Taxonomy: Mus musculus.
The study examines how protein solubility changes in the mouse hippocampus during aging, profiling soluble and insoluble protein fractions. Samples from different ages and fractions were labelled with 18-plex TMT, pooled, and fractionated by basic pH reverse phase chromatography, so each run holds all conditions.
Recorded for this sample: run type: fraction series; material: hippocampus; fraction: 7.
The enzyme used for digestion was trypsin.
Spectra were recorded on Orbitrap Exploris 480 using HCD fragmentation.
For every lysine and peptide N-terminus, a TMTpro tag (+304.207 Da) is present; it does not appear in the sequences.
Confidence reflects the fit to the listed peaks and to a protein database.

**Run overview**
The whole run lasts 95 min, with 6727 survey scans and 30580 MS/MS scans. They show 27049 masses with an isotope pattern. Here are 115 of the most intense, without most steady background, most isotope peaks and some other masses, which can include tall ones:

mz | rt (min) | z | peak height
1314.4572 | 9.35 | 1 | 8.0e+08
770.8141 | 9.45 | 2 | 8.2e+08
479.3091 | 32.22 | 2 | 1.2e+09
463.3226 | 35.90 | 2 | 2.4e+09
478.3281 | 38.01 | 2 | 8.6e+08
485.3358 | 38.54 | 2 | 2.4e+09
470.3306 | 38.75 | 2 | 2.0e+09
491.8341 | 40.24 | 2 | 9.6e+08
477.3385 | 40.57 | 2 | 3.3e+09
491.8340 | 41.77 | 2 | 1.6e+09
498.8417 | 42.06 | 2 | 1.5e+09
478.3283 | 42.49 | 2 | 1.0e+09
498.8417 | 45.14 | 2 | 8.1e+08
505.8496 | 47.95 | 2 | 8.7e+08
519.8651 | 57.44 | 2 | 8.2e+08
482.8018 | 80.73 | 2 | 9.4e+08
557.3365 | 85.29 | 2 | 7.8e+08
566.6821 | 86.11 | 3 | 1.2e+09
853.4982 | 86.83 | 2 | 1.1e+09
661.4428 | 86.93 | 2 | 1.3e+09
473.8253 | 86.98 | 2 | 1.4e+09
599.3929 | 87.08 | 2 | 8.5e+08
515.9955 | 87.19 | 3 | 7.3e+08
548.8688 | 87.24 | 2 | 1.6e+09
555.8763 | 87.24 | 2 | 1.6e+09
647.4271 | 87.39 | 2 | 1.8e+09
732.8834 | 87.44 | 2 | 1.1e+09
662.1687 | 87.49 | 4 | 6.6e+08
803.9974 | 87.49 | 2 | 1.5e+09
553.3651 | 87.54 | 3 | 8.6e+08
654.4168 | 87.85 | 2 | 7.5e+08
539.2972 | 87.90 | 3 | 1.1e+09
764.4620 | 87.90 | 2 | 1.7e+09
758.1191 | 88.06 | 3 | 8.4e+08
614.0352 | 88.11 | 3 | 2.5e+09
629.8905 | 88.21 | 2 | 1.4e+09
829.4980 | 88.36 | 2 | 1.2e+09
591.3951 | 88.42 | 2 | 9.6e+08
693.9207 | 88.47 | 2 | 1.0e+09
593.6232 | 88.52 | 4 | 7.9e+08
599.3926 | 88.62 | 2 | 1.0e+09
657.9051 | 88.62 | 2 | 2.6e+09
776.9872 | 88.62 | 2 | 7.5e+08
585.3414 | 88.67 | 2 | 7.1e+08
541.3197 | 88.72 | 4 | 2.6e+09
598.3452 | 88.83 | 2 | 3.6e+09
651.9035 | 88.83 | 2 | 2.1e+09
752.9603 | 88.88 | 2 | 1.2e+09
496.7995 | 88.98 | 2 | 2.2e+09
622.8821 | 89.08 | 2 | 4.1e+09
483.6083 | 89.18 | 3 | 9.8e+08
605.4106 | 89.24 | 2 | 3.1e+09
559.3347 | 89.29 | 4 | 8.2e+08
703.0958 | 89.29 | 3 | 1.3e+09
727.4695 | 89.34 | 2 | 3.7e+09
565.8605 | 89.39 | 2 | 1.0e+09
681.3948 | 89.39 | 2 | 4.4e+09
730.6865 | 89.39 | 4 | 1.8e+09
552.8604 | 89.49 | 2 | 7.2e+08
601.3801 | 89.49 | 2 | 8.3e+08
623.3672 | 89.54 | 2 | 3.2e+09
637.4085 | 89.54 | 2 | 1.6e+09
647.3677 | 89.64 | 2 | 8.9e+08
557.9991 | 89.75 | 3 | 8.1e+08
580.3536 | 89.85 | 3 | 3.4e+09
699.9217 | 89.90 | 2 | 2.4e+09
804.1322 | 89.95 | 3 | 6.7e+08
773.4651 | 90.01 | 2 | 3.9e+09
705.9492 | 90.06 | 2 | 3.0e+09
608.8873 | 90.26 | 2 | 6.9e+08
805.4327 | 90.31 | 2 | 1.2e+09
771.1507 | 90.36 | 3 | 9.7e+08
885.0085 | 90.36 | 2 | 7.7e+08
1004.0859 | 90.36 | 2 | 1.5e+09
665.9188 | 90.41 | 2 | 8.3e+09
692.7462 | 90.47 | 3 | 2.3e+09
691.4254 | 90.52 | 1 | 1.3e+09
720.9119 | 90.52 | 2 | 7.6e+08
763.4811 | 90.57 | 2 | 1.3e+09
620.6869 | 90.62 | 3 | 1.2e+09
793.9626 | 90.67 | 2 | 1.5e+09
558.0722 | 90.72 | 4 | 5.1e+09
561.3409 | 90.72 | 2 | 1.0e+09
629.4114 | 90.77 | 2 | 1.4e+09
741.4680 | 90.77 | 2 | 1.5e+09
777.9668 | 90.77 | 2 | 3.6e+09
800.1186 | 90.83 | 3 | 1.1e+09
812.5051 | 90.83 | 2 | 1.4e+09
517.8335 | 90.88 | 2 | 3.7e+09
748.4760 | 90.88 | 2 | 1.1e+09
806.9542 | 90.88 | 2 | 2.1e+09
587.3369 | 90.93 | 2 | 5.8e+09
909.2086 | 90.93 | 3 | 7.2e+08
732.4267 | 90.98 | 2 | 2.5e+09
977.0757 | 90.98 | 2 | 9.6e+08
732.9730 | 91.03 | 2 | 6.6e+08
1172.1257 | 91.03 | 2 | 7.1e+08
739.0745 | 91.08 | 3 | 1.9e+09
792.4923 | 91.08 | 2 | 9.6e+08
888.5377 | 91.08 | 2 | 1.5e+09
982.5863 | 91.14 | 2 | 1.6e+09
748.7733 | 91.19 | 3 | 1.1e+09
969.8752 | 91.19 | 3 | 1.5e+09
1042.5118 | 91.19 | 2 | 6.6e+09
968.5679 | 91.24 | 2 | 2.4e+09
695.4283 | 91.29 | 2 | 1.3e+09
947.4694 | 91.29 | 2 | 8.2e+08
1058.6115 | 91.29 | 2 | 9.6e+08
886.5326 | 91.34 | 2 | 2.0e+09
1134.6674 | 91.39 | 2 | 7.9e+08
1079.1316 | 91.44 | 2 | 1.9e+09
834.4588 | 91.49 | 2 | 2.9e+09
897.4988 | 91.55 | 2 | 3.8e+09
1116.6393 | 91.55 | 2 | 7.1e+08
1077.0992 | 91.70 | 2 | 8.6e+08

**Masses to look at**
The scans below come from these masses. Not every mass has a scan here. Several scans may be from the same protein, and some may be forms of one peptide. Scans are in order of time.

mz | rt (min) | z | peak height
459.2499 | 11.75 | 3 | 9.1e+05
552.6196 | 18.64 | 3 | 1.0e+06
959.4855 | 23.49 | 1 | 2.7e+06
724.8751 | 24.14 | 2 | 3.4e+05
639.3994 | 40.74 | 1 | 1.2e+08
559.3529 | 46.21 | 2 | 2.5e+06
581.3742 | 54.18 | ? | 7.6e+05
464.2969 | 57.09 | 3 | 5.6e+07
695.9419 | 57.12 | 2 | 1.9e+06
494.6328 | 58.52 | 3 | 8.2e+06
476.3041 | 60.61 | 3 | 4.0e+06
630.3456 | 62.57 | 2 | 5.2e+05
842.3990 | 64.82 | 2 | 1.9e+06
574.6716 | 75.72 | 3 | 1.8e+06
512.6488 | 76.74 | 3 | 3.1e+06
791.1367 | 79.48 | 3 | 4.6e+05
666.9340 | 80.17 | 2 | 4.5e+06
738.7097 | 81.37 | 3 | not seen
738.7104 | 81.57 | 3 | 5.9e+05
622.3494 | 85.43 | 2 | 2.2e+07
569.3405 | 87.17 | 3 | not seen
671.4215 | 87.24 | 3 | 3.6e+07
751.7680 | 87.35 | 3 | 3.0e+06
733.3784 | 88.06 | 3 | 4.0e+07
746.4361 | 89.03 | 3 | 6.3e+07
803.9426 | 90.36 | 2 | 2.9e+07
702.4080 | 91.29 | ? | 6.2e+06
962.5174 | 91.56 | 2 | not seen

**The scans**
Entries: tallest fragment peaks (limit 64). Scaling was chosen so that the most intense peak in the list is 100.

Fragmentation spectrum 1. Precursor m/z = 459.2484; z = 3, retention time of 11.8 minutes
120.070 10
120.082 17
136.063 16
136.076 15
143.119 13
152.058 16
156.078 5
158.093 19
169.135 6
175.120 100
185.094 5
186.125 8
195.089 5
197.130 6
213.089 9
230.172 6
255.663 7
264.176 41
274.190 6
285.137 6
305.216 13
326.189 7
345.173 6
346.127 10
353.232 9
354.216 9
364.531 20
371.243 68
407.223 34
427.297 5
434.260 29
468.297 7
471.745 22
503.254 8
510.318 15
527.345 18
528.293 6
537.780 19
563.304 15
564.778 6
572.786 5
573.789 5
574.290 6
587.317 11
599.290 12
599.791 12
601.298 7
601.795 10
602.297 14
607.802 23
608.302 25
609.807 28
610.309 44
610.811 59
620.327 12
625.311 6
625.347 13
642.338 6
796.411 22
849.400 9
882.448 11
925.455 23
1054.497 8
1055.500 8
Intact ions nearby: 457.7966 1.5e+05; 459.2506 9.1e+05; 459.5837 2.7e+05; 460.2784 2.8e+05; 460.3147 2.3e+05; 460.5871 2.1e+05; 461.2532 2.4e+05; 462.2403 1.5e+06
Best match: EEGNDRPVR
Estimated confidence: 99%
Next best: n/a
Protein: Protein PRRC2C (Prrc2c, Q3TLH4)
Peak labels: 158.093 [y1-NH3]; 169.135 [internal PV-CO]; 175.120 [y1]; 186.125 [y3^2+]; 197.130 [internal PV]; 255.663 [y4-NH3^2+]; 264.176 [y4^2+]; 274.190 [y2]; 305.216 [intact tag]; 353.232 [y3-H2O]; 354.216 [y3-NH3]; 371.243 [y3]; 407.223 [y7^2+]; 434.260 [b1]; 471.745 [y8^2+]; 503.254 [b6^2+]; 510.318 [y4-NH3]; 527.345 [y4]; 563.304 [b2]; 620.327 [b3]; 625.347 [y5-NH3]; 796.411 [y7-NH3]; 849.400 [b5]; 925.455 [y8-NH3]

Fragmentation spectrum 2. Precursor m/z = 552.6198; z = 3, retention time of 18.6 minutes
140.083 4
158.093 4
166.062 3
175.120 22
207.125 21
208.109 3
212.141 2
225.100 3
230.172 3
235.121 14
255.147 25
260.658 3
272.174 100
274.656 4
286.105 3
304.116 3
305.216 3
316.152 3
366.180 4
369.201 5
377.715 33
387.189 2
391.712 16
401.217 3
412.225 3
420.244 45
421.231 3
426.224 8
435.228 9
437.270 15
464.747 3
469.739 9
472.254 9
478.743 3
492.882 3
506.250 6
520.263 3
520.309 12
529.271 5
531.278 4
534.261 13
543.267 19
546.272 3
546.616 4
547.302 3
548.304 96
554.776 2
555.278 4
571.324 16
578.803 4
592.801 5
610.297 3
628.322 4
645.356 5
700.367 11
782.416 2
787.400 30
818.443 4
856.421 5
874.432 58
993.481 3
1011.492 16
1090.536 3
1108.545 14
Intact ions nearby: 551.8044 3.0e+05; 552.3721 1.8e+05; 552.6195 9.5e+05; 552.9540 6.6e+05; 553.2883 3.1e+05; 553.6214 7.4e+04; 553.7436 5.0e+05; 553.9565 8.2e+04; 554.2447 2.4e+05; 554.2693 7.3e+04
Best match: DQPHSSEVAEPR
Estimated confidence: 99%
Next best: n/a
Protein: Consortin (Cnst, Q8CBC4)
Peak labels: 158.093 [y1-NH3]; 175.120 [y1]; 207.125 [internal PH-CO]; 225.100 [internal HS]; 235.121 [internal PH]; 255.147 [y2-NH3]; 272.174 [y2]; 286.105 [internal SSE-H2O]; 304.116 [internal SSE]; 305.216 [intact tag]; 316.152 [internal SEV]; 387.189 [internal SEVA]; 391.712 [b4^2+]; 401.217 [y3]; 420.244 [b1]; 426.224 [b5-H2O^2+]; 435.228 [b5^2+]; 469.739 [b6-H2O^2+]; 472.254 [y4]; 478.743 [b6^2+]; 506.250 [y9^2+]; 520.309 [a2]; 531.278 [b2-NH3]; 534.261 [b7-H2O^2+]; 543.267 [b7^2+]; 546.616 [precursor-H2O^3+]; 548.304 [b2]; 554.776 [y10^2+]; 571.324 [y5]; 592.801 [b8^2+]; 610.297 [y11-NH3^2+]; 628.322 [b9^2+]; 645.356 [b3]; 700.367 [y6]; 782.416 [b4]; 787.400 [y7]; 856.421 [y8-H2O]; 874.432 [y8]; 993.481 [y9-H2O]; 1011.492 [y9]; 1090.536 [y10-H2O]; 1108.545 [y10]

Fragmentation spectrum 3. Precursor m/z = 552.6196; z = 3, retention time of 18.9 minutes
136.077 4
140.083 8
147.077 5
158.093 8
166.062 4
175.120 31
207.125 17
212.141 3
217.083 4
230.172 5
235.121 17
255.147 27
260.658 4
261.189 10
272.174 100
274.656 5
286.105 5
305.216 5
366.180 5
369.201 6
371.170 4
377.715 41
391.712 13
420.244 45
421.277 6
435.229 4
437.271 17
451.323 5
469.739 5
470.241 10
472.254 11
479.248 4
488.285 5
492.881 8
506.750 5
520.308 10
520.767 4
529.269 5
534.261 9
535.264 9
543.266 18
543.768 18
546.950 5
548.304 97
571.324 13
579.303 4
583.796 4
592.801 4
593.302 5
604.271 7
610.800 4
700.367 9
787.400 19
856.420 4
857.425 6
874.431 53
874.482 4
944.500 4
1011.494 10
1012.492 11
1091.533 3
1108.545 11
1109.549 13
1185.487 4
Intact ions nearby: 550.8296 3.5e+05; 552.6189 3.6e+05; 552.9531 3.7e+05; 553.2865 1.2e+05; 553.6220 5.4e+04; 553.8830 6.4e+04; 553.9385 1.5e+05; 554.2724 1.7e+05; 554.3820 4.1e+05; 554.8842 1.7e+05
Same precursor as scan 2 and at about the same time. Shared peaks include scan 2's y2, y4, y5, y6, y7, y8, y9 and y10.
Best match: DQPHSSEVAEPR
Estimated confidence: 99%
Next best: n/a
Protein: Consortin (Cnst, Q8CBC4)
Peak labels: 158.093 [y1-NH3]; 175.120 [y1]; 207.125 [internal PH-CO]; 217.083 [internal SE]; 235.121 [internal PH]; 255.147 [y2-NH3]; 272.174 [y2]; 305.216 [intact tag]; 391.712 [b4^2+]; 420.244 [b1]; 435.229 [b5^2+]; 469.739 [b6-H2O^2+]; 472.254 [y4]; 520.308 [a2]; 534.261 [b7-H2O^2+]; 543.266 [b7^2+]; 543.768 [b7^2+ isotope]; 548.304 [b2]; 571.324 [y5]; 583.796 [b8-H2O^2+]; 592.801 [b8^2+]; 593.302 [b8^2+ isotope]; 700.367 [y6]; 787.400 [y7]; 856.420 [y8-H2O]; 874.431 [y8]; 1011.494 [y9]; 1012.492 [y9 isotope]; 1108.545 [y10]; 1109.549 [y10 isotope]

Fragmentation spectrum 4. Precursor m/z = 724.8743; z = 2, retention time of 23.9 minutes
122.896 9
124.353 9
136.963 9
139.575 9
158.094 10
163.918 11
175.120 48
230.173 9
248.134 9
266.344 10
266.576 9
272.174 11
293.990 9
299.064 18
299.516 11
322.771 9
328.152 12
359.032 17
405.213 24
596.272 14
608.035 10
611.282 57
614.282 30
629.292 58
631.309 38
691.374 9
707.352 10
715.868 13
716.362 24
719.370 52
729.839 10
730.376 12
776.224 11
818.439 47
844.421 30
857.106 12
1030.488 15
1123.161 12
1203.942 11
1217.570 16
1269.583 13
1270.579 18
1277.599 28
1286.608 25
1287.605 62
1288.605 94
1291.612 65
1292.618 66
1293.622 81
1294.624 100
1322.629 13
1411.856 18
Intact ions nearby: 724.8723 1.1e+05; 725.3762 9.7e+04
Best match: NGENVPETER
Estimated confidence: 99%
Next best: n/a
Protein: Kinesin heavy chain isoform 5A (Kif5a, P33175)
Peak labels: 158.094 [y1-NH3]; 175.120 [y1]; 328.152 [internal PET]; 405.213 [y3]; 614.282 [y5-NH3]; 631.309 [y5]; 691.374 [a4]; 715.868 [precursor-H2O^2+]; 716.362 [precursor-NH3^2+]; 719.370 [b4]; 730.376 [y6]; 818.439 [b5]; 844.421 [y7]; 1030.488 [y9]

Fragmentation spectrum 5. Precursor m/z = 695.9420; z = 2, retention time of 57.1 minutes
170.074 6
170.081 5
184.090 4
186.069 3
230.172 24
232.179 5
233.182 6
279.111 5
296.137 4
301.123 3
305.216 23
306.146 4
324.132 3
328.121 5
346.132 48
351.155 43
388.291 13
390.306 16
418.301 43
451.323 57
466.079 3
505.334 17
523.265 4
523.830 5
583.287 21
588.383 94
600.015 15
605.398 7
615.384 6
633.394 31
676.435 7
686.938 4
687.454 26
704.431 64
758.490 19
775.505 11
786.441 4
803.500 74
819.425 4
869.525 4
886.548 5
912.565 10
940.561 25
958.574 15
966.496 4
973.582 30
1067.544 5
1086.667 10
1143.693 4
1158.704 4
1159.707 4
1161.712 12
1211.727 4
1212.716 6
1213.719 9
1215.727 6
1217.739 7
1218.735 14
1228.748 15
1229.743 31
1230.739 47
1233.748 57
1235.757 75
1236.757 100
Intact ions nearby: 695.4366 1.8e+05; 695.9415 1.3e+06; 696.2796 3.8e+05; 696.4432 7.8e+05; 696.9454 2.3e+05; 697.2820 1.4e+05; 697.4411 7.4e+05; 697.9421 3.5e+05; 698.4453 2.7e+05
Best match: LSQAVHK
Estimated confidence: 99%
Next best: n/a
Protein: Alpha-1-antitrypsin 1-1 (Serpina1a, P07758) (or a close relative)
Peak labels: 305.216 [intact tag]; 390.306 [a1]; 418.301 [b1]; 451.323 [y1]; 505.334 [b2]; 588.383 [y2]; 605.398 [a3]; 615.384 [b3-H2O]; 633.394 [b3]; 676.435 [a4]; 686.938 [precursor-H2O^2+]; 687.454 [y3]; 704.431 [b4]; 758.490 [y4]; 775.505 [a5]; 803.500 [b5]; 869.525 [y5-NH3]; 886.548 [y5]; 912.565 [a6]; 940.561 [b6]; 973.582 [y6]

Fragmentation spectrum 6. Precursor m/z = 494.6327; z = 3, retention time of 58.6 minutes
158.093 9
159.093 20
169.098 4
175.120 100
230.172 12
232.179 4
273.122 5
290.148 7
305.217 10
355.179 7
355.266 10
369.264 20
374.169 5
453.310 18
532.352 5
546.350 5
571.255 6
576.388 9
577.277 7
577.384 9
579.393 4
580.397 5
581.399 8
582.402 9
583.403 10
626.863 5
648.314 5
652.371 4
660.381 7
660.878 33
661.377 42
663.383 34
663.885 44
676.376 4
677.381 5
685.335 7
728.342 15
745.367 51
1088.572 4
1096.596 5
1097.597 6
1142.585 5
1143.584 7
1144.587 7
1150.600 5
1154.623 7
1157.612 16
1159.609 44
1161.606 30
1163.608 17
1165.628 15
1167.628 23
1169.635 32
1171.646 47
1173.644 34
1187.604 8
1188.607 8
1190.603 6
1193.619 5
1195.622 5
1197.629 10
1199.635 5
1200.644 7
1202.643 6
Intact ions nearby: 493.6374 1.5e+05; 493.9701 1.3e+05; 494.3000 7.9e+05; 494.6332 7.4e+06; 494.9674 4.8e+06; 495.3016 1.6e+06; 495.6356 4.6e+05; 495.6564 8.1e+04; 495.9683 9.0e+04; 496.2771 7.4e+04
Best match: KPAWTDR
Estimated confidence: 99%
Next best: n/a
Protein: Inositol polyphosphate 5-phosphatase K (Inpp5k, Q8C5L6) (or a close relative)
Peak labels: 158.093 [y1-NH3]; 159.093 [W immonium]; 175.120 [y1]; 273.122 [y2-NH3]; 290.148 [y2]; 305.217 [intact tag]; 355.179 [internal PAW]; 369.264 [b1^2+]; 374.169 [y3-NH3]; 453.310 [b3^2+]; 546.350 [b4^2+]; 571.255 [internal PAWTD]; 577.277 [y4]; 648.314 [y5]; 728.342 [y6-NH3]; 745.367 [y6]

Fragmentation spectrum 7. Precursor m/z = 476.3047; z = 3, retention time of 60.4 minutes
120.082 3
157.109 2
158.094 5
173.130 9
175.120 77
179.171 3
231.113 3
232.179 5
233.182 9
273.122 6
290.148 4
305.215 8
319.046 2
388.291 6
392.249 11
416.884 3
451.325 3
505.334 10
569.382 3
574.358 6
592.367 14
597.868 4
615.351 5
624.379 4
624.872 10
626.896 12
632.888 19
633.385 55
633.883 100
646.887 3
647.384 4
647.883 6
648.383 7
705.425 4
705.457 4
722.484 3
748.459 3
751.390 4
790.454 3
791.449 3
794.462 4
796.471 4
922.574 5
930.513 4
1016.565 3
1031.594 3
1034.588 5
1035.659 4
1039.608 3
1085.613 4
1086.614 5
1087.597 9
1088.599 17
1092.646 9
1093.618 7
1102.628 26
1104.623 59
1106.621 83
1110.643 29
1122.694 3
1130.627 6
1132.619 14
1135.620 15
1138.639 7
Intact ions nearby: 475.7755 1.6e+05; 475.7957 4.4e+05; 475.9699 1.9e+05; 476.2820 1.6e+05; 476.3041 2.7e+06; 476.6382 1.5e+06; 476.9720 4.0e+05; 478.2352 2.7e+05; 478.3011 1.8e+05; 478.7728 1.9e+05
Best match: SISLKDR
Estimated confidence: 90%
Next best: n/a
Protein: Glutamate receptor ionotropic, NMDA 2A (Grin2a, P35436)
Peak labels: 157.109 [y1-H2O]; 158.094 [y1-NH3]; 175.120 [y1]; 273.122 [y2-NH3]; 290.148 [y2]; 305.215 [intact tag]; 392.249 [b1]; 505.334 [b2]; 569.382 [b5^2+]; 574.358 [b3-H2O]; 592.367 [b3]; 626.896 [b6^2+]; 705.425 [y3-NH3]; 705.457 [b4]; 748.459 [internal SLKD]; 922.574 [y5]; 1035.659 [y6]

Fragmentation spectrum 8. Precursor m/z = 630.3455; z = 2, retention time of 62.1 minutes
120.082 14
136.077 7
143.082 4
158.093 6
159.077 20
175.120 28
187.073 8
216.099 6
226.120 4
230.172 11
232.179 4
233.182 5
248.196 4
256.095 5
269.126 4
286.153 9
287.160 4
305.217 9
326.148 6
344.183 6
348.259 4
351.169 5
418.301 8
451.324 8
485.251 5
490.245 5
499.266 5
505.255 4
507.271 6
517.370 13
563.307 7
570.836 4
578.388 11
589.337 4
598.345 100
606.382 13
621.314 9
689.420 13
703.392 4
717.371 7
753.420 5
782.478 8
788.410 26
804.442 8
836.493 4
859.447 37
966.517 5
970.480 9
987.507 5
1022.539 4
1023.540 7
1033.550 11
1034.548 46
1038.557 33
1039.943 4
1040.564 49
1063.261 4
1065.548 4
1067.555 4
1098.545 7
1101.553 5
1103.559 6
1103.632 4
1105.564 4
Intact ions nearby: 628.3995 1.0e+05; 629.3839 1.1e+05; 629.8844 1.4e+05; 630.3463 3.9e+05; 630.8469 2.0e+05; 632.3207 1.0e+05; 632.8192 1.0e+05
Best match: STLM(ox)FGQR
Estimated confidence: 90%
Next best: n/a
Protein: Kinesin heavy chain isoform 5A (Kif5a, P33175) (or a close relative)
Peak labels: 120.082 [F immonium]; 158.093 [y1-NH3]; 175.120 [y1]; 286.153 [y2-NH3]; 305.217 [intact tag]; 490.245 [y4-NH3]; 507.271 [y4]; 578.388 [a3]; 598.345 [precursor-CH4SO^2+]; 606.382 [b3]; 689.420 [b4-CH4SO]; 703.392 [y6-CH4SO]; 753.420 [b4]; 1067.555 [b7-H2O]

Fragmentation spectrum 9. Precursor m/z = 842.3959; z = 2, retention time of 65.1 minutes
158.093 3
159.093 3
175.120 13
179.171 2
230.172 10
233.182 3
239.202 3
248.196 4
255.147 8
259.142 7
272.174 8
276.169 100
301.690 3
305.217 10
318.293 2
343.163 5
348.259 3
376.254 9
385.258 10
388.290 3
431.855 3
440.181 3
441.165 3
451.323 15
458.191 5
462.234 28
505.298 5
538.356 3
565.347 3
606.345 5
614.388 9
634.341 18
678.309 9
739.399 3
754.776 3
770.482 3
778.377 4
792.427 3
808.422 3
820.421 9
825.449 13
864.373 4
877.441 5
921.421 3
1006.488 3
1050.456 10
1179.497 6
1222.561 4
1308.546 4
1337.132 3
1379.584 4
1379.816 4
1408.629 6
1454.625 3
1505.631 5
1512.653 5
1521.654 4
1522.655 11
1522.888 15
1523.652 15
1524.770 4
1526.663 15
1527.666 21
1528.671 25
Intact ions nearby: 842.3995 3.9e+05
Best match: AEEWGETDADTR
Estimated confidence: 99%
Next best: n/a
Protein: LanC-like protein 3 (Lancl3, Q8CD19)
Peak labels: 158.093 [y1-NH3]; 159.093 [W immonium]; 175.120 [y1]; 259.142 [y2-NH3]; 276.169 [y2]; 305.217 [intact tag]; 348.259 [a1]; 376.254 [b1]; 462.234 [y4]; 505.298 [b2]; 606.345 [a3]; 634.341 [b3]; 678.309 [y6]; 792.427 [a4]; 820.421 [b4]; 864.373 [y8]; 877.441 [b5]; 1006.488 [b6]; 1050.456 [y9]; 1179.497 [y10]; 1222.561 [b8]; 1308.546 [y11]; 1408.629 [b10]

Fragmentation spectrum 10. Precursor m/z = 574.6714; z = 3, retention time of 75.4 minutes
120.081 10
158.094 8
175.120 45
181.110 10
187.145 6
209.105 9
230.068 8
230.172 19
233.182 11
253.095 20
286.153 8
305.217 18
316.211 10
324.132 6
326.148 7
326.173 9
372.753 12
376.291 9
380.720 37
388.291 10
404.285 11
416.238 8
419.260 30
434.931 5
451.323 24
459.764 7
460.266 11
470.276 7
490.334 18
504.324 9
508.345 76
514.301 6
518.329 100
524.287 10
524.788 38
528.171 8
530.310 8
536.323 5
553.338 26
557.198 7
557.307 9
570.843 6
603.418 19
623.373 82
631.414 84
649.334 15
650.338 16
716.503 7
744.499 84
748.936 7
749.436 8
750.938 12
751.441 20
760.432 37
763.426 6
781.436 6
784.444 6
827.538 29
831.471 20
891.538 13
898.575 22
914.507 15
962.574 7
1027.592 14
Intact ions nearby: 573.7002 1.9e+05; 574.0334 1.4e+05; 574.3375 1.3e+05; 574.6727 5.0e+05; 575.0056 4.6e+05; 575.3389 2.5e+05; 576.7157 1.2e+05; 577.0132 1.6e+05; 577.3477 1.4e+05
Best match: NVILM(ox)AHDGK
Estimated confidence: 99%
Next best: n/a
Protein: WD repeat-containing protein 7 (Wdr7, Q920I9)
Peak labels: 181.110 [internal AH-CO]; 209.105 [internal AH]; 253.095 [internal HD]; 305.217 [intact tag]; 324.132 [internal AHD]; 380.720 [y4^2+]; 416.238 [y5^2+]; 419.260 [b1]; 451.323 [y1]; 490.334 [a2]; 508.345 [y2]; 518.329 [b2]; 553.338 [precursor-CH4SO^3+]; 603.418 [a3]; 623.373 [y3]; 631.414 [b3]; 716.503 [a4]; 744.499 [b4]; 760.432 [y4]; 827.538 [b5-CH4SO]; 831.471 [y5]; 891.538 [b5]; 898.575 [b6-CH4SO]; 914.507 [y6-CH4SO]; 962.574 [b6]; 1027.592 [y7-CH4SO]

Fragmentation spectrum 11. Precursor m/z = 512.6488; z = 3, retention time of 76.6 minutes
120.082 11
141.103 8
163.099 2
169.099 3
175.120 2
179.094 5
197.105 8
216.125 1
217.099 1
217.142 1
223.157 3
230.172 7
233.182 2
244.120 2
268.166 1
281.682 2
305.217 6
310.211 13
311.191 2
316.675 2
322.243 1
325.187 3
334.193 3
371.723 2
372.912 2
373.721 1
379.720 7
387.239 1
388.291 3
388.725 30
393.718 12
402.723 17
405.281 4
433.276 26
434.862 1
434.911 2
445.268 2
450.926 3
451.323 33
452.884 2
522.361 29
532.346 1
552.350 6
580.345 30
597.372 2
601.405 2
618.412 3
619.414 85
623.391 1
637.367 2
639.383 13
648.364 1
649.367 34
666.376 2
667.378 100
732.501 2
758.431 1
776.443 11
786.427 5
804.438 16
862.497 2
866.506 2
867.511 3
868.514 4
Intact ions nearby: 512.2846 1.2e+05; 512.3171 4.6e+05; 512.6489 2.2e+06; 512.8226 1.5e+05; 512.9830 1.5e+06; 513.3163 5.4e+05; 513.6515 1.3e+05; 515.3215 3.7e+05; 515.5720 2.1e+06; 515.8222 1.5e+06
Best match: QFSHIPAK
Estimated confidence: 99%
Next best: n/a
Protein: Calmodulin-regulated spectrin-associated protein 2 (Camsap2, Q8C1B1)
Peak labels: 120.082 [F immonium]; 141.103 [internal PA-CO]; 169.099 [internal PA]; 305.217 [intact tag]; 310.211 [y3^2+]; 393.718 [b4-H2O^2+]; 402.723 [b4^2+]; 405.281 [a1]; 433.276 [b1]; 451.323 [y1]; 522.361 [y2]; 552.350 [a2]; 580.345 [b2]; 601.405 [y3-H2O]; 619.414 [y3]; 639.383 [a3]; 649.367 [b3-H2O]; 667.378 [b3]; 732.501 [y4]; 776.443 [a4]; 786.427 [b4-H2O]; 804.438 [b4]

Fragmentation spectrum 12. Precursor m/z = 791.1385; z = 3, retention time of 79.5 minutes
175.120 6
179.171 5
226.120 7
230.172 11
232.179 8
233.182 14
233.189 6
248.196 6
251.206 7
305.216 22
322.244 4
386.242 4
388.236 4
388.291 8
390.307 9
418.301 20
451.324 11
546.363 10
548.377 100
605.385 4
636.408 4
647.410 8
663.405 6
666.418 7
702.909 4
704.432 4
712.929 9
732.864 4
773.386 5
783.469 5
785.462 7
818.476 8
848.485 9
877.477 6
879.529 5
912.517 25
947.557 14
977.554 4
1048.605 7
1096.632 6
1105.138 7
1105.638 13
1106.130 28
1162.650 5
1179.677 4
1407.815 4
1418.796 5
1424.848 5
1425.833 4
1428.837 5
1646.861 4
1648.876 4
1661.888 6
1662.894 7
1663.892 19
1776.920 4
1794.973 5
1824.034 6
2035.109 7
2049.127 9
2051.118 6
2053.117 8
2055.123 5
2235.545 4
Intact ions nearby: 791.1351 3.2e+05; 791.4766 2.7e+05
Best match: IQTSNVTNKNDPK
Estimated confidence: 99%
Next best: n/a
Protein: RNA-binding protein Raly (Raly, Q64012)
Peak labels: 305.216 [intact tag]; 390.307 [a1]; 418.301 [b1]; 451.324 [y1]; 546.363 [b2]; 548.377 [y2]; 605.385 [y5^2+]; 647.410 [b3]; 663.405 [y3]; 712.929 [y7^2+]; 785.462 [precursor-NH3^3+]; 848.485 [b5]; 912.517 [b11^2+]; 947.557 [b6]; 977.554 [y12^2+]; 1048.605 [b7]; 1162.650 [b8]; 1407.815 [y7-NH3]; 1424.848 [y7]; 1824.034 [b11]

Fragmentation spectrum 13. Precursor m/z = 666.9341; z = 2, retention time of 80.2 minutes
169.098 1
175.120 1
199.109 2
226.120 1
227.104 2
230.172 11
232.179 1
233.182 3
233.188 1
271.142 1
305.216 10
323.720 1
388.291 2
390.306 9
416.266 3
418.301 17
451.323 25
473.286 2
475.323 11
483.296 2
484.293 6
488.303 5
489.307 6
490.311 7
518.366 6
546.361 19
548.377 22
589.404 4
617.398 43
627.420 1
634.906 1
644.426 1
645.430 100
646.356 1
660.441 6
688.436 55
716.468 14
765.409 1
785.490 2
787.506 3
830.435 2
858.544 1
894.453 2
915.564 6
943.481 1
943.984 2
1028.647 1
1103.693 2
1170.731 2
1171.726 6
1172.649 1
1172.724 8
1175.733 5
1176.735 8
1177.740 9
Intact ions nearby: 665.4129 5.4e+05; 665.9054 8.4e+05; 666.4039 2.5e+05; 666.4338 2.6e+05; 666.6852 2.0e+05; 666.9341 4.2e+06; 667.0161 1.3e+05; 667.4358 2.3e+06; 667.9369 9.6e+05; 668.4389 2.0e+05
Best match: LGAAAPPK
Estimated confidence: 99%
Next best: n/a
Protein: Brefeldin A-inhibited guanine nucleotide-exchange protein 2 (Arfgef2, A2A5R2)
Peak labels: 169.098 [internal AP]; 271.142 [internal GAAA]; 305.216 [intact tag]; 390.306 [a1]; 418.301 [b1]; 451.323 [y1]; 475.323 [b2]; 518.366 [a3]; 546.361 [b3]; 548.377 [y2]; 589.404 [a4]; 617.398 [b4]; 627.420 [y3-H2O]; 645.430 [y3]; 660.441 [a5]; 688.436 [b5]; 716.468 [y4]; 785.490 [b6]; 787.506 [y5]; 858.544 [y6]; 915.564 [y7]

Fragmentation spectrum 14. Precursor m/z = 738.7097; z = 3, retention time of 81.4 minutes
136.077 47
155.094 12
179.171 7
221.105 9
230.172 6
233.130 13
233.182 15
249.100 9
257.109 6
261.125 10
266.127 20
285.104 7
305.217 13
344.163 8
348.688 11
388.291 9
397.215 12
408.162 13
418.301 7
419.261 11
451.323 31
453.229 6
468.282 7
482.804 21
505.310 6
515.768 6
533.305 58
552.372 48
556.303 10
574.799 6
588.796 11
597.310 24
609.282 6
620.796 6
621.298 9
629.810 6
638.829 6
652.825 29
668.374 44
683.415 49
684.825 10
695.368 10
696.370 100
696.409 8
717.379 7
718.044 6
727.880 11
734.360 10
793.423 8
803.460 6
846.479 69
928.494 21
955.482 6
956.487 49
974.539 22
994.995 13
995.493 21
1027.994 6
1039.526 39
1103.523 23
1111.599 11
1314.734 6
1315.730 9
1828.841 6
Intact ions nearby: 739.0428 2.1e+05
Best match: NNYPYM(ox)HQYMTK
Estimated confidence: 99%
Next best: n/a
Protein: Glutamate receptor ionotropic, NMDA 2A (Grin2a, P35436)
Peak labels: 136.077 [Y immonium]; 233.130 [internal YP-CO]; 257.109 [internal M(ox)H-CO]; 261.125 [internal YP]; 266.127 [internal HQ]; 285.104 [internal M(ox)H]; 305.217 [intact tag]; 408.162 [internal PYM(ox)]; 419.261 [b1]; 451.323 [y1]; 505.310 [a2]; 533.305 [b2]; 552.372 [y2]; 556.303 [y6^2+]; 620.796 [b7^2+]; 668.374 [a3]; 683.415 [y3]; 684.825 [b8^2+]; 696.370 [b3]; 717.379 [precursor-CH4SO^3+]; 793.423 [b4]; 846.479 [y4]; 928.494 [a5]; 956.487 [b5]; 974.539 [y5]; 1039.526 [b6-CH4SO]; 1103.523 [b6]; 1111.599 [y6]

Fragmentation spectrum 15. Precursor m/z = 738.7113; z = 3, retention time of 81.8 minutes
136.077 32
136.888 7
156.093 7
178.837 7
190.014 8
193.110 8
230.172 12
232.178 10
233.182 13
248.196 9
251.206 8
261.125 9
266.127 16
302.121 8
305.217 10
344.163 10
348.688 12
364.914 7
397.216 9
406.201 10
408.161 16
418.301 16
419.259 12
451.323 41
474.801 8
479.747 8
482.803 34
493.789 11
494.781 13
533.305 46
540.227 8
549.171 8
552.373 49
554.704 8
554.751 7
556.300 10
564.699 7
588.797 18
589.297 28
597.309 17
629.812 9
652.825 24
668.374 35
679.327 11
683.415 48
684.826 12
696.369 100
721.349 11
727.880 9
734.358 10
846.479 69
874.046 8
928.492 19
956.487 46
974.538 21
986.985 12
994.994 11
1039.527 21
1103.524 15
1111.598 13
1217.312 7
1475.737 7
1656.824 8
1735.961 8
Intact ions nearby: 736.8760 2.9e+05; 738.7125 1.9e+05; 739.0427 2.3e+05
The same precursor as scan 14 and at about the same time. Shared peaks include scan 14's b8^2+, y1, y2, y3, y4, y5, y6 and y6^2+.
Best match: NNYPYM(ox)HQYMTK
Estimated confidence: 99%
Next best: n/a
Protein: Glutamate receptor ionotropic, NMDA 2A (Grin2a, P35436)
Peak labels: 136.077 [Y immonium]; 261.125 [internal YP]; 266.127 [internal HQ]; 305.217 [intact tag]; 408.161 [internal PYM(ox)]; 419.259 [b1]; 451.323 [y1]; 533.305 [b2]; 552.373 [y2]; 556.300 [y6^2+]; 668.374 [a3]; 683.415 [y3]; 684.826 [b8^2+]; 696.369 [b3]; 846.479 [y4]; 928.492 [a5]; 956.487 [b5]; 974.538 [y5]; 1039.527 [b6-CH4SO]; 1103.524 [b6]; 1111.598 [y6]

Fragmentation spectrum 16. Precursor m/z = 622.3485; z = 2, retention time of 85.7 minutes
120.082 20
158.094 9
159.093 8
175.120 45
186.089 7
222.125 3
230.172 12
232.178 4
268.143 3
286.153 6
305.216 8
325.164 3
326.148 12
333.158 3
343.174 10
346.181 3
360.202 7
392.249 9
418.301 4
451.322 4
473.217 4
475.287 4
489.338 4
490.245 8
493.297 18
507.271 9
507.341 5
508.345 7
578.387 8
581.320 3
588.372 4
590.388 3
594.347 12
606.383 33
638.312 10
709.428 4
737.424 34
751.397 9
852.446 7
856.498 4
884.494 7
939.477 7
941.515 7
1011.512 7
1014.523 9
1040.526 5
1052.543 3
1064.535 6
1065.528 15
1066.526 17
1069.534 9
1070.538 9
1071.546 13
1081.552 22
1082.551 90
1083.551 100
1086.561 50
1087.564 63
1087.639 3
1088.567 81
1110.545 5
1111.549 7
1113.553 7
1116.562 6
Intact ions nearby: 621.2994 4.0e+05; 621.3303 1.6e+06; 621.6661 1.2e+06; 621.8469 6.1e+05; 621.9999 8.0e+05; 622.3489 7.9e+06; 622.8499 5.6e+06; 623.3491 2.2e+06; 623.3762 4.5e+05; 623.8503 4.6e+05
Relative to scan 8, the neutral mass is about 15.99 Da lighter. Shared peaks include that scan's b3, y1 and y4. Moved by the same mass: that scan's b4 to 737.424.
Best match: STLMFGQR
Estimated confidence: 99%
Next best: n/a
Protein: Kinesin heavy chain isoform 5A (Kif5a, P33175) (or a close relative)
Peak labels: 120.082 [F immonium]; 158.094 [y1-NH3]; 175.120 [y1]; 286.153 [y2-NH3]; 305.216 [intact tag]; 333.158 [internal FGQ]; 343.174 [y3-NH3]; 346.181 [internal TLM]; 360.202 [y3]; 392.249 [b1]; 475.287 [b2-H2O]; 490.245 [y4-NH3]; 493.297 [b2]; 507.271 [y4]; 578.387 [a3]; 588.372 [b3-H2O]; 606.383 [b3]; 638.312 [y5]; 709.428 [a4]; 737.424 [b4]; 751.397 [y6]; 852.446 [y7]; 856.498 [a5]; 884.494 [b5]; 941.515 [b6]; 1052.543 [b7-NH3]

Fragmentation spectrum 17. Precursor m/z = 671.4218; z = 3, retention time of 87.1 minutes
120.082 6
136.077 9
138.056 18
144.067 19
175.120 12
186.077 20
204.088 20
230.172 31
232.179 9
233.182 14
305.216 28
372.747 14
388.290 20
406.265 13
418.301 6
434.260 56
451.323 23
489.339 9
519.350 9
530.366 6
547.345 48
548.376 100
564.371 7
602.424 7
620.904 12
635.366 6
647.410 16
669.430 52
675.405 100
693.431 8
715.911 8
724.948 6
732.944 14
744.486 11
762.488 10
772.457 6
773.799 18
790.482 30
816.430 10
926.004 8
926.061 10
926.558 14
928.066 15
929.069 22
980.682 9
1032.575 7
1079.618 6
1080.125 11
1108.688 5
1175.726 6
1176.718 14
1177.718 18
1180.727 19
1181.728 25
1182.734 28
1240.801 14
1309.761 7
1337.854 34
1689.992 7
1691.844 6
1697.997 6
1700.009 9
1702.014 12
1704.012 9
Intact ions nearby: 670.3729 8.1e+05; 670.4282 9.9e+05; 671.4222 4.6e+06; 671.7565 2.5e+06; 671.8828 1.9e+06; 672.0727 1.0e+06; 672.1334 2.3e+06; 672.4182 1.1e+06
Best match: EIQPPYKPK
Estimated confidence: 99%
Next best: n/a
Protein: Protein kinase C beta type (Prkcb, P68404)
Peak labels: 136.077 [Y immonium]; 305.216 [intact tag]; 406.265 [a1]; 434.260 [b1]; 451.323 [y1]; 519.350 [a2]; 530.366 [y2-H2O]; 547.345 [b2]; 548.376 [y2]; 620.904 [y5^2+]; 647.410 [a3]; 669.430 [y6^2+]; 675.405 [b3]; 693.431 [internal PYK]; 724.948 [y7-NH3^2+]; 732.944 [b7^2+]; 772.457 [b4]; 790.482 [internal PPYK]; 980.682 [y3]; 1032.575 [b6]; 1240.801 [y5]; 1337.854 [y6]

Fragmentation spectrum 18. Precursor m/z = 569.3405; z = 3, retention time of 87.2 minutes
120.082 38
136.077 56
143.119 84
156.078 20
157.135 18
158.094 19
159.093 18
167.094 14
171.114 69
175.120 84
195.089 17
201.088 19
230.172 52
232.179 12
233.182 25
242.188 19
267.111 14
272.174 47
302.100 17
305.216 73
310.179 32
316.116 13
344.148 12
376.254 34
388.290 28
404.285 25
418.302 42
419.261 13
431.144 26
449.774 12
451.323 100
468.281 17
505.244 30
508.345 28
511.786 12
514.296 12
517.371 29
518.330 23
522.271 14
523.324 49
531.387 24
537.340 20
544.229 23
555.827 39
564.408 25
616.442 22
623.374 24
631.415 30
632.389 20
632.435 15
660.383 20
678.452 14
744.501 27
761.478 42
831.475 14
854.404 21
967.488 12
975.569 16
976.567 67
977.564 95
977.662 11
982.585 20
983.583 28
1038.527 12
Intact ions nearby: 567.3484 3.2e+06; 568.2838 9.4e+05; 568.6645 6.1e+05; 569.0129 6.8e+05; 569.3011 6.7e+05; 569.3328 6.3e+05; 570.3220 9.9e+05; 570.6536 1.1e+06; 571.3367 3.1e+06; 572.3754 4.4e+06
Compared with scan 10, the neutral mass is about 15.99 Da lighter. Recurring here: scan 10's b1, b2, b3, b4, y1, y2, y3 and y5.
Best match: NVILMAHDGK
Estimated confidence: 90%
Next best: n/a
Protein: WD repeat-containing protein 7 (Wdr7, Q920I9)
Peak labels: 305.216 [intact tag]; 419.261 [b1]; 451.323 [y1]; 508.345 [y2]; 518.330 [b2]; 623.374 [y3]; 631.415 [b3]; 744.501 [b4]; 831.475 [y5]

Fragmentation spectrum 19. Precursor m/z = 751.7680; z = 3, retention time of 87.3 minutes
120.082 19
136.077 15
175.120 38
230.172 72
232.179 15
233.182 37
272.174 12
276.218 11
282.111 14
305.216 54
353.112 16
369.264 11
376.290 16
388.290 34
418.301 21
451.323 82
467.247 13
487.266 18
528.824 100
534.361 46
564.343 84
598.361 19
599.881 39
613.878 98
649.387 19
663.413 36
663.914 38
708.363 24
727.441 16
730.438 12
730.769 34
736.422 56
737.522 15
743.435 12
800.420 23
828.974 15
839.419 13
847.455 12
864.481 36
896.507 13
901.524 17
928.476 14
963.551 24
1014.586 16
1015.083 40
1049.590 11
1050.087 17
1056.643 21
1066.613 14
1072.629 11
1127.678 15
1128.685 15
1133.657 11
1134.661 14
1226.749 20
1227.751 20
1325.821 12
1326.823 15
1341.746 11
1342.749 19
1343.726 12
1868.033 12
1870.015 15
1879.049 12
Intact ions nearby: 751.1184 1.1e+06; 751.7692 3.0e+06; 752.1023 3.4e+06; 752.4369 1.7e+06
Best match: KFGDAVVQSDM(ox)K
Estimated confidence: 99%
Next best: n/a
Protein: Heat shock 70 kDa protein 1A (Hspa1a, Q61696) (or a close relative)
Peak labels: 120.082 [F immonium]; 305.216 [intact tag]; 369.264 [b1^2+]; 451.323 [y1]; 528.824 [b4^2+]; 534.361 [y2-CH4SO]; 564.343 [b5^2+]; 598.361 [y2]; 613.878 [b6^2+]; 649.387 [y3-CH4SO]; 663.413 [b7^2+]; 663.914 [b7^2+ isotope]; 727.441 [b8^2+]; 730.438 [precursor-CH4SO^3+]; 736.422 [y4-CH4SO]; 737.522 [b1]; 800.420 [y4]; 864.481 [y5-CH4SO]; 928.476 [y5]; 963.551 [y6-CH4SO]; 1056.643 [b4]; 1127.678 [b5]; 1128.685 [b5 isotope]; 1133.657 [y8-CH4SO]; 1134.661 [y8-CH4SO isotope]; 1226.749 [b6]; 1227.751 [b6 isotope]; 1325.821 [b7]; 1326.823 [b7 isotope]

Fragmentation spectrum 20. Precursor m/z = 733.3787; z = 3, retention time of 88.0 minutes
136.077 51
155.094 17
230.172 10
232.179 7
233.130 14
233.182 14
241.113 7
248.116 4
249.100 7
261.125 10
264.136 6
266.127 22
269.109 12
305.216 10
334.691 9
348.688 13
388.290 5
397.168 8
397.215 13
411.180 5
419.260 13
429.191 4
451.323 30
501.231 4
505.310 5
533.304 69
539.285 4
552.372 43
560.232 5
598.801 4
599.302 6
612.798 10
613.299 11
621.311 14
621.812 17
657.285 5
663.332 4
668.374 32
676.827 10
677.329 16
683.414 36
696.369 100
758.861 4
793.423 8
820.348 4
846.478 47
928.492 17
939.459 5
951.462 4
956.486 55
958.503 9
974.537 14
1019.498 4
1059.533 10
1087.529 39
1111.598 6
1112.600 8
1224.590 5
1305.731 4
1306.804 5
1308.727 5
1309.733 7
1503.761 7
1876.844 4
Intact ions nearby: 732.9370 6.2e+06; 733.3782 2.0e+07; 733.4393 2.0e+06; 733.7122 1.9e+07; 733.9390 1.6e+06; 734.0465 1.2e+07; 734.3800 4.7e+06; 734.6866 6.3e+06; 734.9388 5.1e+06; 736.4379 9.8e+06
Relative to scan 14, this peptide measures about 15.99 Da lighter. Recurring here: scan 14's b4, b5, y1, y2, y3, y4, y5 and y6. Shifted by that mass, divided by the ion's charge: that scan's b6 to 1087.529, b7^2+ to 612.798, b8^2+ to 676.827.
Best match: NNYPYMHQYMTK
Estimated confidence: 99%
Next best: n/a
Protein: Glutamate receptor ionotropic, NMDA 2A (Grin2a, P35436)
Peak labels: 136.077 [Y immonium]; 233.130 [internal YP-CO]; 241.113 [internal MH-CO]; 261.125 [internal YP]; 266.127 [internal HQ]; 269.109 [internal MH]; 305.216 [intact tag]; 397.168 [internal MHQ]; 419.260 [b1]; 429.191 [internal HQY]; 451.323 [y1]; 505.310 [a2]; 533.304 [b2]; 552.372 [y2]; 560.232 [internal YMHQ]; 612.798 [b7^2+]; 613.299 [b7^2+ isotope]; 657.285 [internal PYMHQ]; 668.374 [a3]; 676.827 [b8^2+]; 677.329 [b8^2+ isotope]; 683.414 [y3]; 696.369 [b3]; 793.423 [b4]; 820.348 [internal PYMHQY]; 846.478 [y4]; 928.492 [a5]; 939.459 [b5-NH3]; 956.486 [b5]; 974.537 [y5]; 1059.533 [a6]; 1087.529 [b6]; 1111.598 [y6]; 1112.600 [y6 isotope]; 1224.590 [b7]

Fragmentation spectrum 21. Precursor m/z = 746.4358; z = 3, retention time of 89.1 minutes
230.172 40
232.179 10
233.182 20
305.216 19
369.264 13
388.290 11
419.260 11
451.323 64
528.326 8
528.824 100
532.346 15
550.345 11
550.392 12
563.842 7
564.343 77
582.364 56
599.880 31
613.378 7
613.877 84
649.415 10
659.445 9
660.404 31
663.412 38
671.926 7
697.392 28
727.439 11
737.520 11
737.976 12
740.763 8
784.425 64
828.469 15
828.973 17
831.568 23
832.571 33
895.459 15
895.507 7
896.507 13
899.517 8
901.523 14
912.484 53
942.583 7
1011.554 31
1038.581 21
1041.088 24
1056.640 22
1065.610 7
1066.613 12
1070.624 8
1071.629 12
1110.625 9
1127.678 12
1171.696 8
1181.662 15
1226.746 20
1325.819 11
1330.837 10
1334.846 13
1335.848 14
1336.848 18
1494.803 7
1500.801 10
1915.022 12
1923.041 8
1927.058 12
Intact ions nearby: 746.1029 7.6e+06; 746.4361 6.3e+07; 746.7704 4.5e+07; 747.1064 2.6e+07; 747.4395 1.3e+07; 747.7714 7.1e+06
Relative to scan 19, this peptide measures about 16.00 Da lighter. Shared peaks include that scan's b5, b5^2+, b6, b6^2+, b7, b7^2+, b8^2+ and y1. Shifted by that mass: that scan's y2 to 582.364, y4 to 784.425, y5 to 912.484.
Best match: KFGDAVVQSDMK
Estimated confidence: 99%
Next best: n/a
Protein: Heat shock 70 kDa protein 1A (Hspa1a, Q61696) (or a close relative)
Peak labels: 305.216 [intact tag]; 369.264 [b1^2+]; 451.323 [y1]; 528.824 [b4^2+]; 564.343 [b5^2+]; 582.364 [y2]; 613.877 [b6^2+]; 663.412 [b7^2+]; 697.392 [y3]; 727.439 [b8^2+]; 737.520 [b1]; 740.763 [precursor-NH3^3+]; 784.425 [y4]; 828.469 [b10^2+]; 828.973 [b10^2+ isotope]; 895.459 [y5-NH3]; 912.484 [y5]; 1011.554 [y6]; 1056.640 [b4]; 1110.625 [y7]; 1127.678 [b5]; 1181.662 [y8]; 1226.746 [b6]; 1325.819 [b7]

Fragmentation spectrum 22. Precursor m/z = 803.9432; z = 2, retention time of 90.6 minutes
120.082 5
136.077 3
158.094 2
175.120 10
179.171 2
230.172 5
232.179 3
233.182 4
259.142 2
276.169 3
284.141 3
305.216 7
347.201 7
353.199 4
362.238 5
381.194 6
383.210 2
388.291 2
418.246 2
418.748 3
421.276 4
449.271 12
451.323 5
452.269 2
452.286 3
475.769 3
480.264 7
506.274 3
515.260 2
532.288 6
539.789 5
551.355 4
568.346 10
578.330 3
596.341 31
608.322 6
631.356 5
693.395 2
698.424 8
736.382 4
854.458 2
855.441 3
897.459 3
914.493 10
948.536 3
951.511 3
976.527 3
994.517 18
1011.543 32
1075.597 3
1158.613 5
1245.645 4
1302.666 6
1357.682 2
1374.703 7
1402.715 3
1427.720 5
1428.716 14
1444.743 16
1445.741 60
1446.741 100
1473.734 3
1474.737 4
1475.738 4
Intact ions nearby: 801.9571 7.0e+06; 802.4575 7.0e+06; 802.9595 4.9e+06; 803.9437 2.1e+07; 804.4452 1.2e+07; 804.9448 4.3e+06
Best match: GSFPPWVQQTR
Estimated confidence: 99%
Next best: n/a
Protein: Synaptic Ras GTPase activating protein 1 homolog (rat) (Syngap1, J3QQ18)
Peak labels: 120.082 [F immonium]; 158.094 [y1-NH3]; 175.120 [y1]; 259.142 [y2-NH3]; 276.169 [y2]; 305.216 [intact tag]; 362.238 [b1]; 381.194 [internal PPW]; 383.210 [internal PWV]; 421.276 [a2]; 449.271 [b2]; 480.264 [internal PPWV]; 506.274 [y8^2+]; 515.260 [y4-NH3]; 532.288 [y4]; 568.346 [a3]; 578.330 [b3-H2O]; 596.341 [b3]; 608.322 [internal PPWVQ]; 631.356 [y5]; 693.395 [b4]; 736.382 [internal PPWVQQ]; 897.459 [y7-NH3]; 914.493 [y7]; 948.536 [a6]; 976.527 [b6]; 994.517 [y8-NH3]; 1011.543 [y8]; 1075.597 [b7]; 1158.613 [y9]; 1245.645 [y10]

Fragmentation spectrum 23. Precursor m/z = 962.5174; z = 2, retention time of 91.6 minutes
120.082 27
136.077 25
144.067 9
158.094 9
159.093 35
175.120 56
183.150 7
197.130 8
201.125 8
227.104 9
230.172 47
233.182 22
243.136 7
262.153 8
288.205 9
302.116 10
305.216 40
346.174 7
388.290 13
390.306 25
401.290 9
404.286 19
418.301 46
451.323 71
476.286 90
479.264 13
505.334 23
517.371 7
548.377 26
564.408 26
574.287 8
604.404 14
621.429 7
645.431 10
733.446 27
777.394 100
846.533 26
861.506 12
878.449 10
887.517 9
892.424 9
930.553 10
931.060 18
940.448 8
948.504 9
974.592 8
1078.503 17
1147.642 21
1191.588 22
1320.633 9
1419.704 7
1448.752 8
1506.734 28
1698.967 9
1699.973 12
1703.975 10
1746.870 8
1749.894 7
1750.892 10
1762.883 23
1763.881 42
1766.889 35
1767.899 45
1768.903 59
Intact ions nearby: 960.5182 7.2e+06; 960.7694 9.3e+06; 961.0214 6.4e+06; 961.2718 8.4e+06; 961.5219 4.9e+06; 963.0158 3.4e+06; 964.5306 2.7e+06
Best match: LSVEIWDWDLTSR
Estimated confidence: 99%
Next best: n/a
Protein: Protein kinase C beta type (Prkcb, P68404)
Peak labels: 158.094 [y1-NH3]; 159.093 [W immonium]; 175.120 [y1]; 243.136 [internal EI]; 262.153 [y2]; 302.116 [internal WD]; 305.216 [intact tag]; 346.174 [y3-NH3]; 390.306 [a1]; 418.301 [b1]; 476.286 [y4]; 505.334 [b2]; 574.287 [y5-NH3]; 604.404 [b3]; 733.446 [b4]; 777.394 [y6]; 846.533 [b5]; 892.424 [y7]; 1078.503 [y8]; 1147.642 [b7]; 1191.588 [y9]; 1320.633 [y10]; 1419.704 [y11]; 1448.752 [b9]; 1506.734 [y12]

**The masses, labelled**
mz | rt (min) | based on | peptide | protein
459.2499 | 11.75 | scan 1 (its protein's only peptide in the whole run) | EEGNDRPVR | Prrc2c (rests on one peptide)
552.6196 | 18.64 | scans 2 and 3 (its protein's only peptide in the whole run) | DQPHSSEVAEPR | Cnst (rests on one peptide)
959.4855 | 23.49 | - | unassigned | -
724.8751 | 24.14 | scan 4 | NGENVPETER | Kif5a
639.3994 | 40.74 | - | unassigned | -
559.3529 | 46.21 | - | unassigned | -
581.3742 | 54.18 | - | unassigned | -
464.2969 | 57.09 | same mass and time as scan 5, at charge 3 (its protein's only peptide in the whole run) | LSQAVHK | Serpina1a (or a close relative) (rests on one peptide)
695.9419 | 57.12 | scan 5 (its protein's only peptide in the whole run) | LSQAVHK | Serpina1a (or a close relative) (rests on one peptide)
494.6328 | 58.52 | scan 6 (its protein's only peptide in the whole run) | KPAWTDR | Inpp5k (or a close relative) (rests on one peptide)
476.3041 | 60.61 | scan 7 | SISLKDR | Grin2a
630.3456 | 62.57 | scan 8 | STLM(ox)FGQR | Kif5a (or a close relative)
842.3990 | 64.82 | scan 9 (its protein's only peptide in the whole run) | AEEWGETDADTR | Lancl3 (rests on one peptide)
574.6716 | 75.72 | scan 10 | NVILM(ox)AHDGK | Wdr7
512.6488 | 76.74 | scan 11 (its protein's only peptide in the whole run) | QFSHIPAK | Camsap2 (rests on one peptide)
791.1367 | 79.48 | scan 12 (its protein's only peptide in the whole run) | IQTSNVTNKNDPK | Raly (rests on one peptide)
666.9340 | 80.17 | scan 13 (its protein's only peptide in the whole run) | LGAAAPPK | Arfgef2 (rests on one peptide)
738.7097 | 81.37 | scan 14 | NNYPYM(ox)HQYMTK | Grin2a
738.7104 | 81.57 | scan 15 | NNYPYM(ox)HQYMTK | Grin2a
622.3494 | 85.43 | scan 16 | STLMFGQR | Kif5a (or a close relative)
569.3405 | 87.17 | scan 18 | NVILMAHDGK | Wdr7
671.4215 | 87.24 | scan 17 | EIQPPYKPK | Prkcb
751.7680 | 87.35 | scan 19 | KFGDAVVQSDM(ox)K | Hspa1a (or a close relative)
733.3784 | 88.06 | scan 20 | NNYPYMHQYMTK | Grin2a
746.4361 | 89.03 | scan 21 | KFGDAVVQSDMK | Hspa1a (or a close relative)
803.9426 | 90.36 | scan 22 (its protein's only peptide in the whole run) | GSFPPWVQQTR | Syngap1 (rests on one peptide)
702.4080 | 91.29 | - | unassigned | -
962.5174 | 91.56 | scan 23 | LSVEIWDWDLTSR | Prkcb

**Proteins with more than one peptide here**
- Scans 4, 8 and 16: 2 peptides of Kinesin heavy chain isoform 5A (Kif5a, P33175). These scans cover residues 316-323 and 372-381 of its 1027 residues. 1 of the peptides could also come from a close relative.
- Scans 7, 14, 15 and 20: 2 peptides of Glutamate receptor ionotropic, NMDA 2A (Grin2a, P35436). These scans cover residues 696-707 and 1310-1316 of its 1464 residues.
- Scans 17 and 23: 2 peptides of Protein kinase C beta type (Prkcb, P68404). These scans cover residues 240-252 and 612-620 of its 671 residues.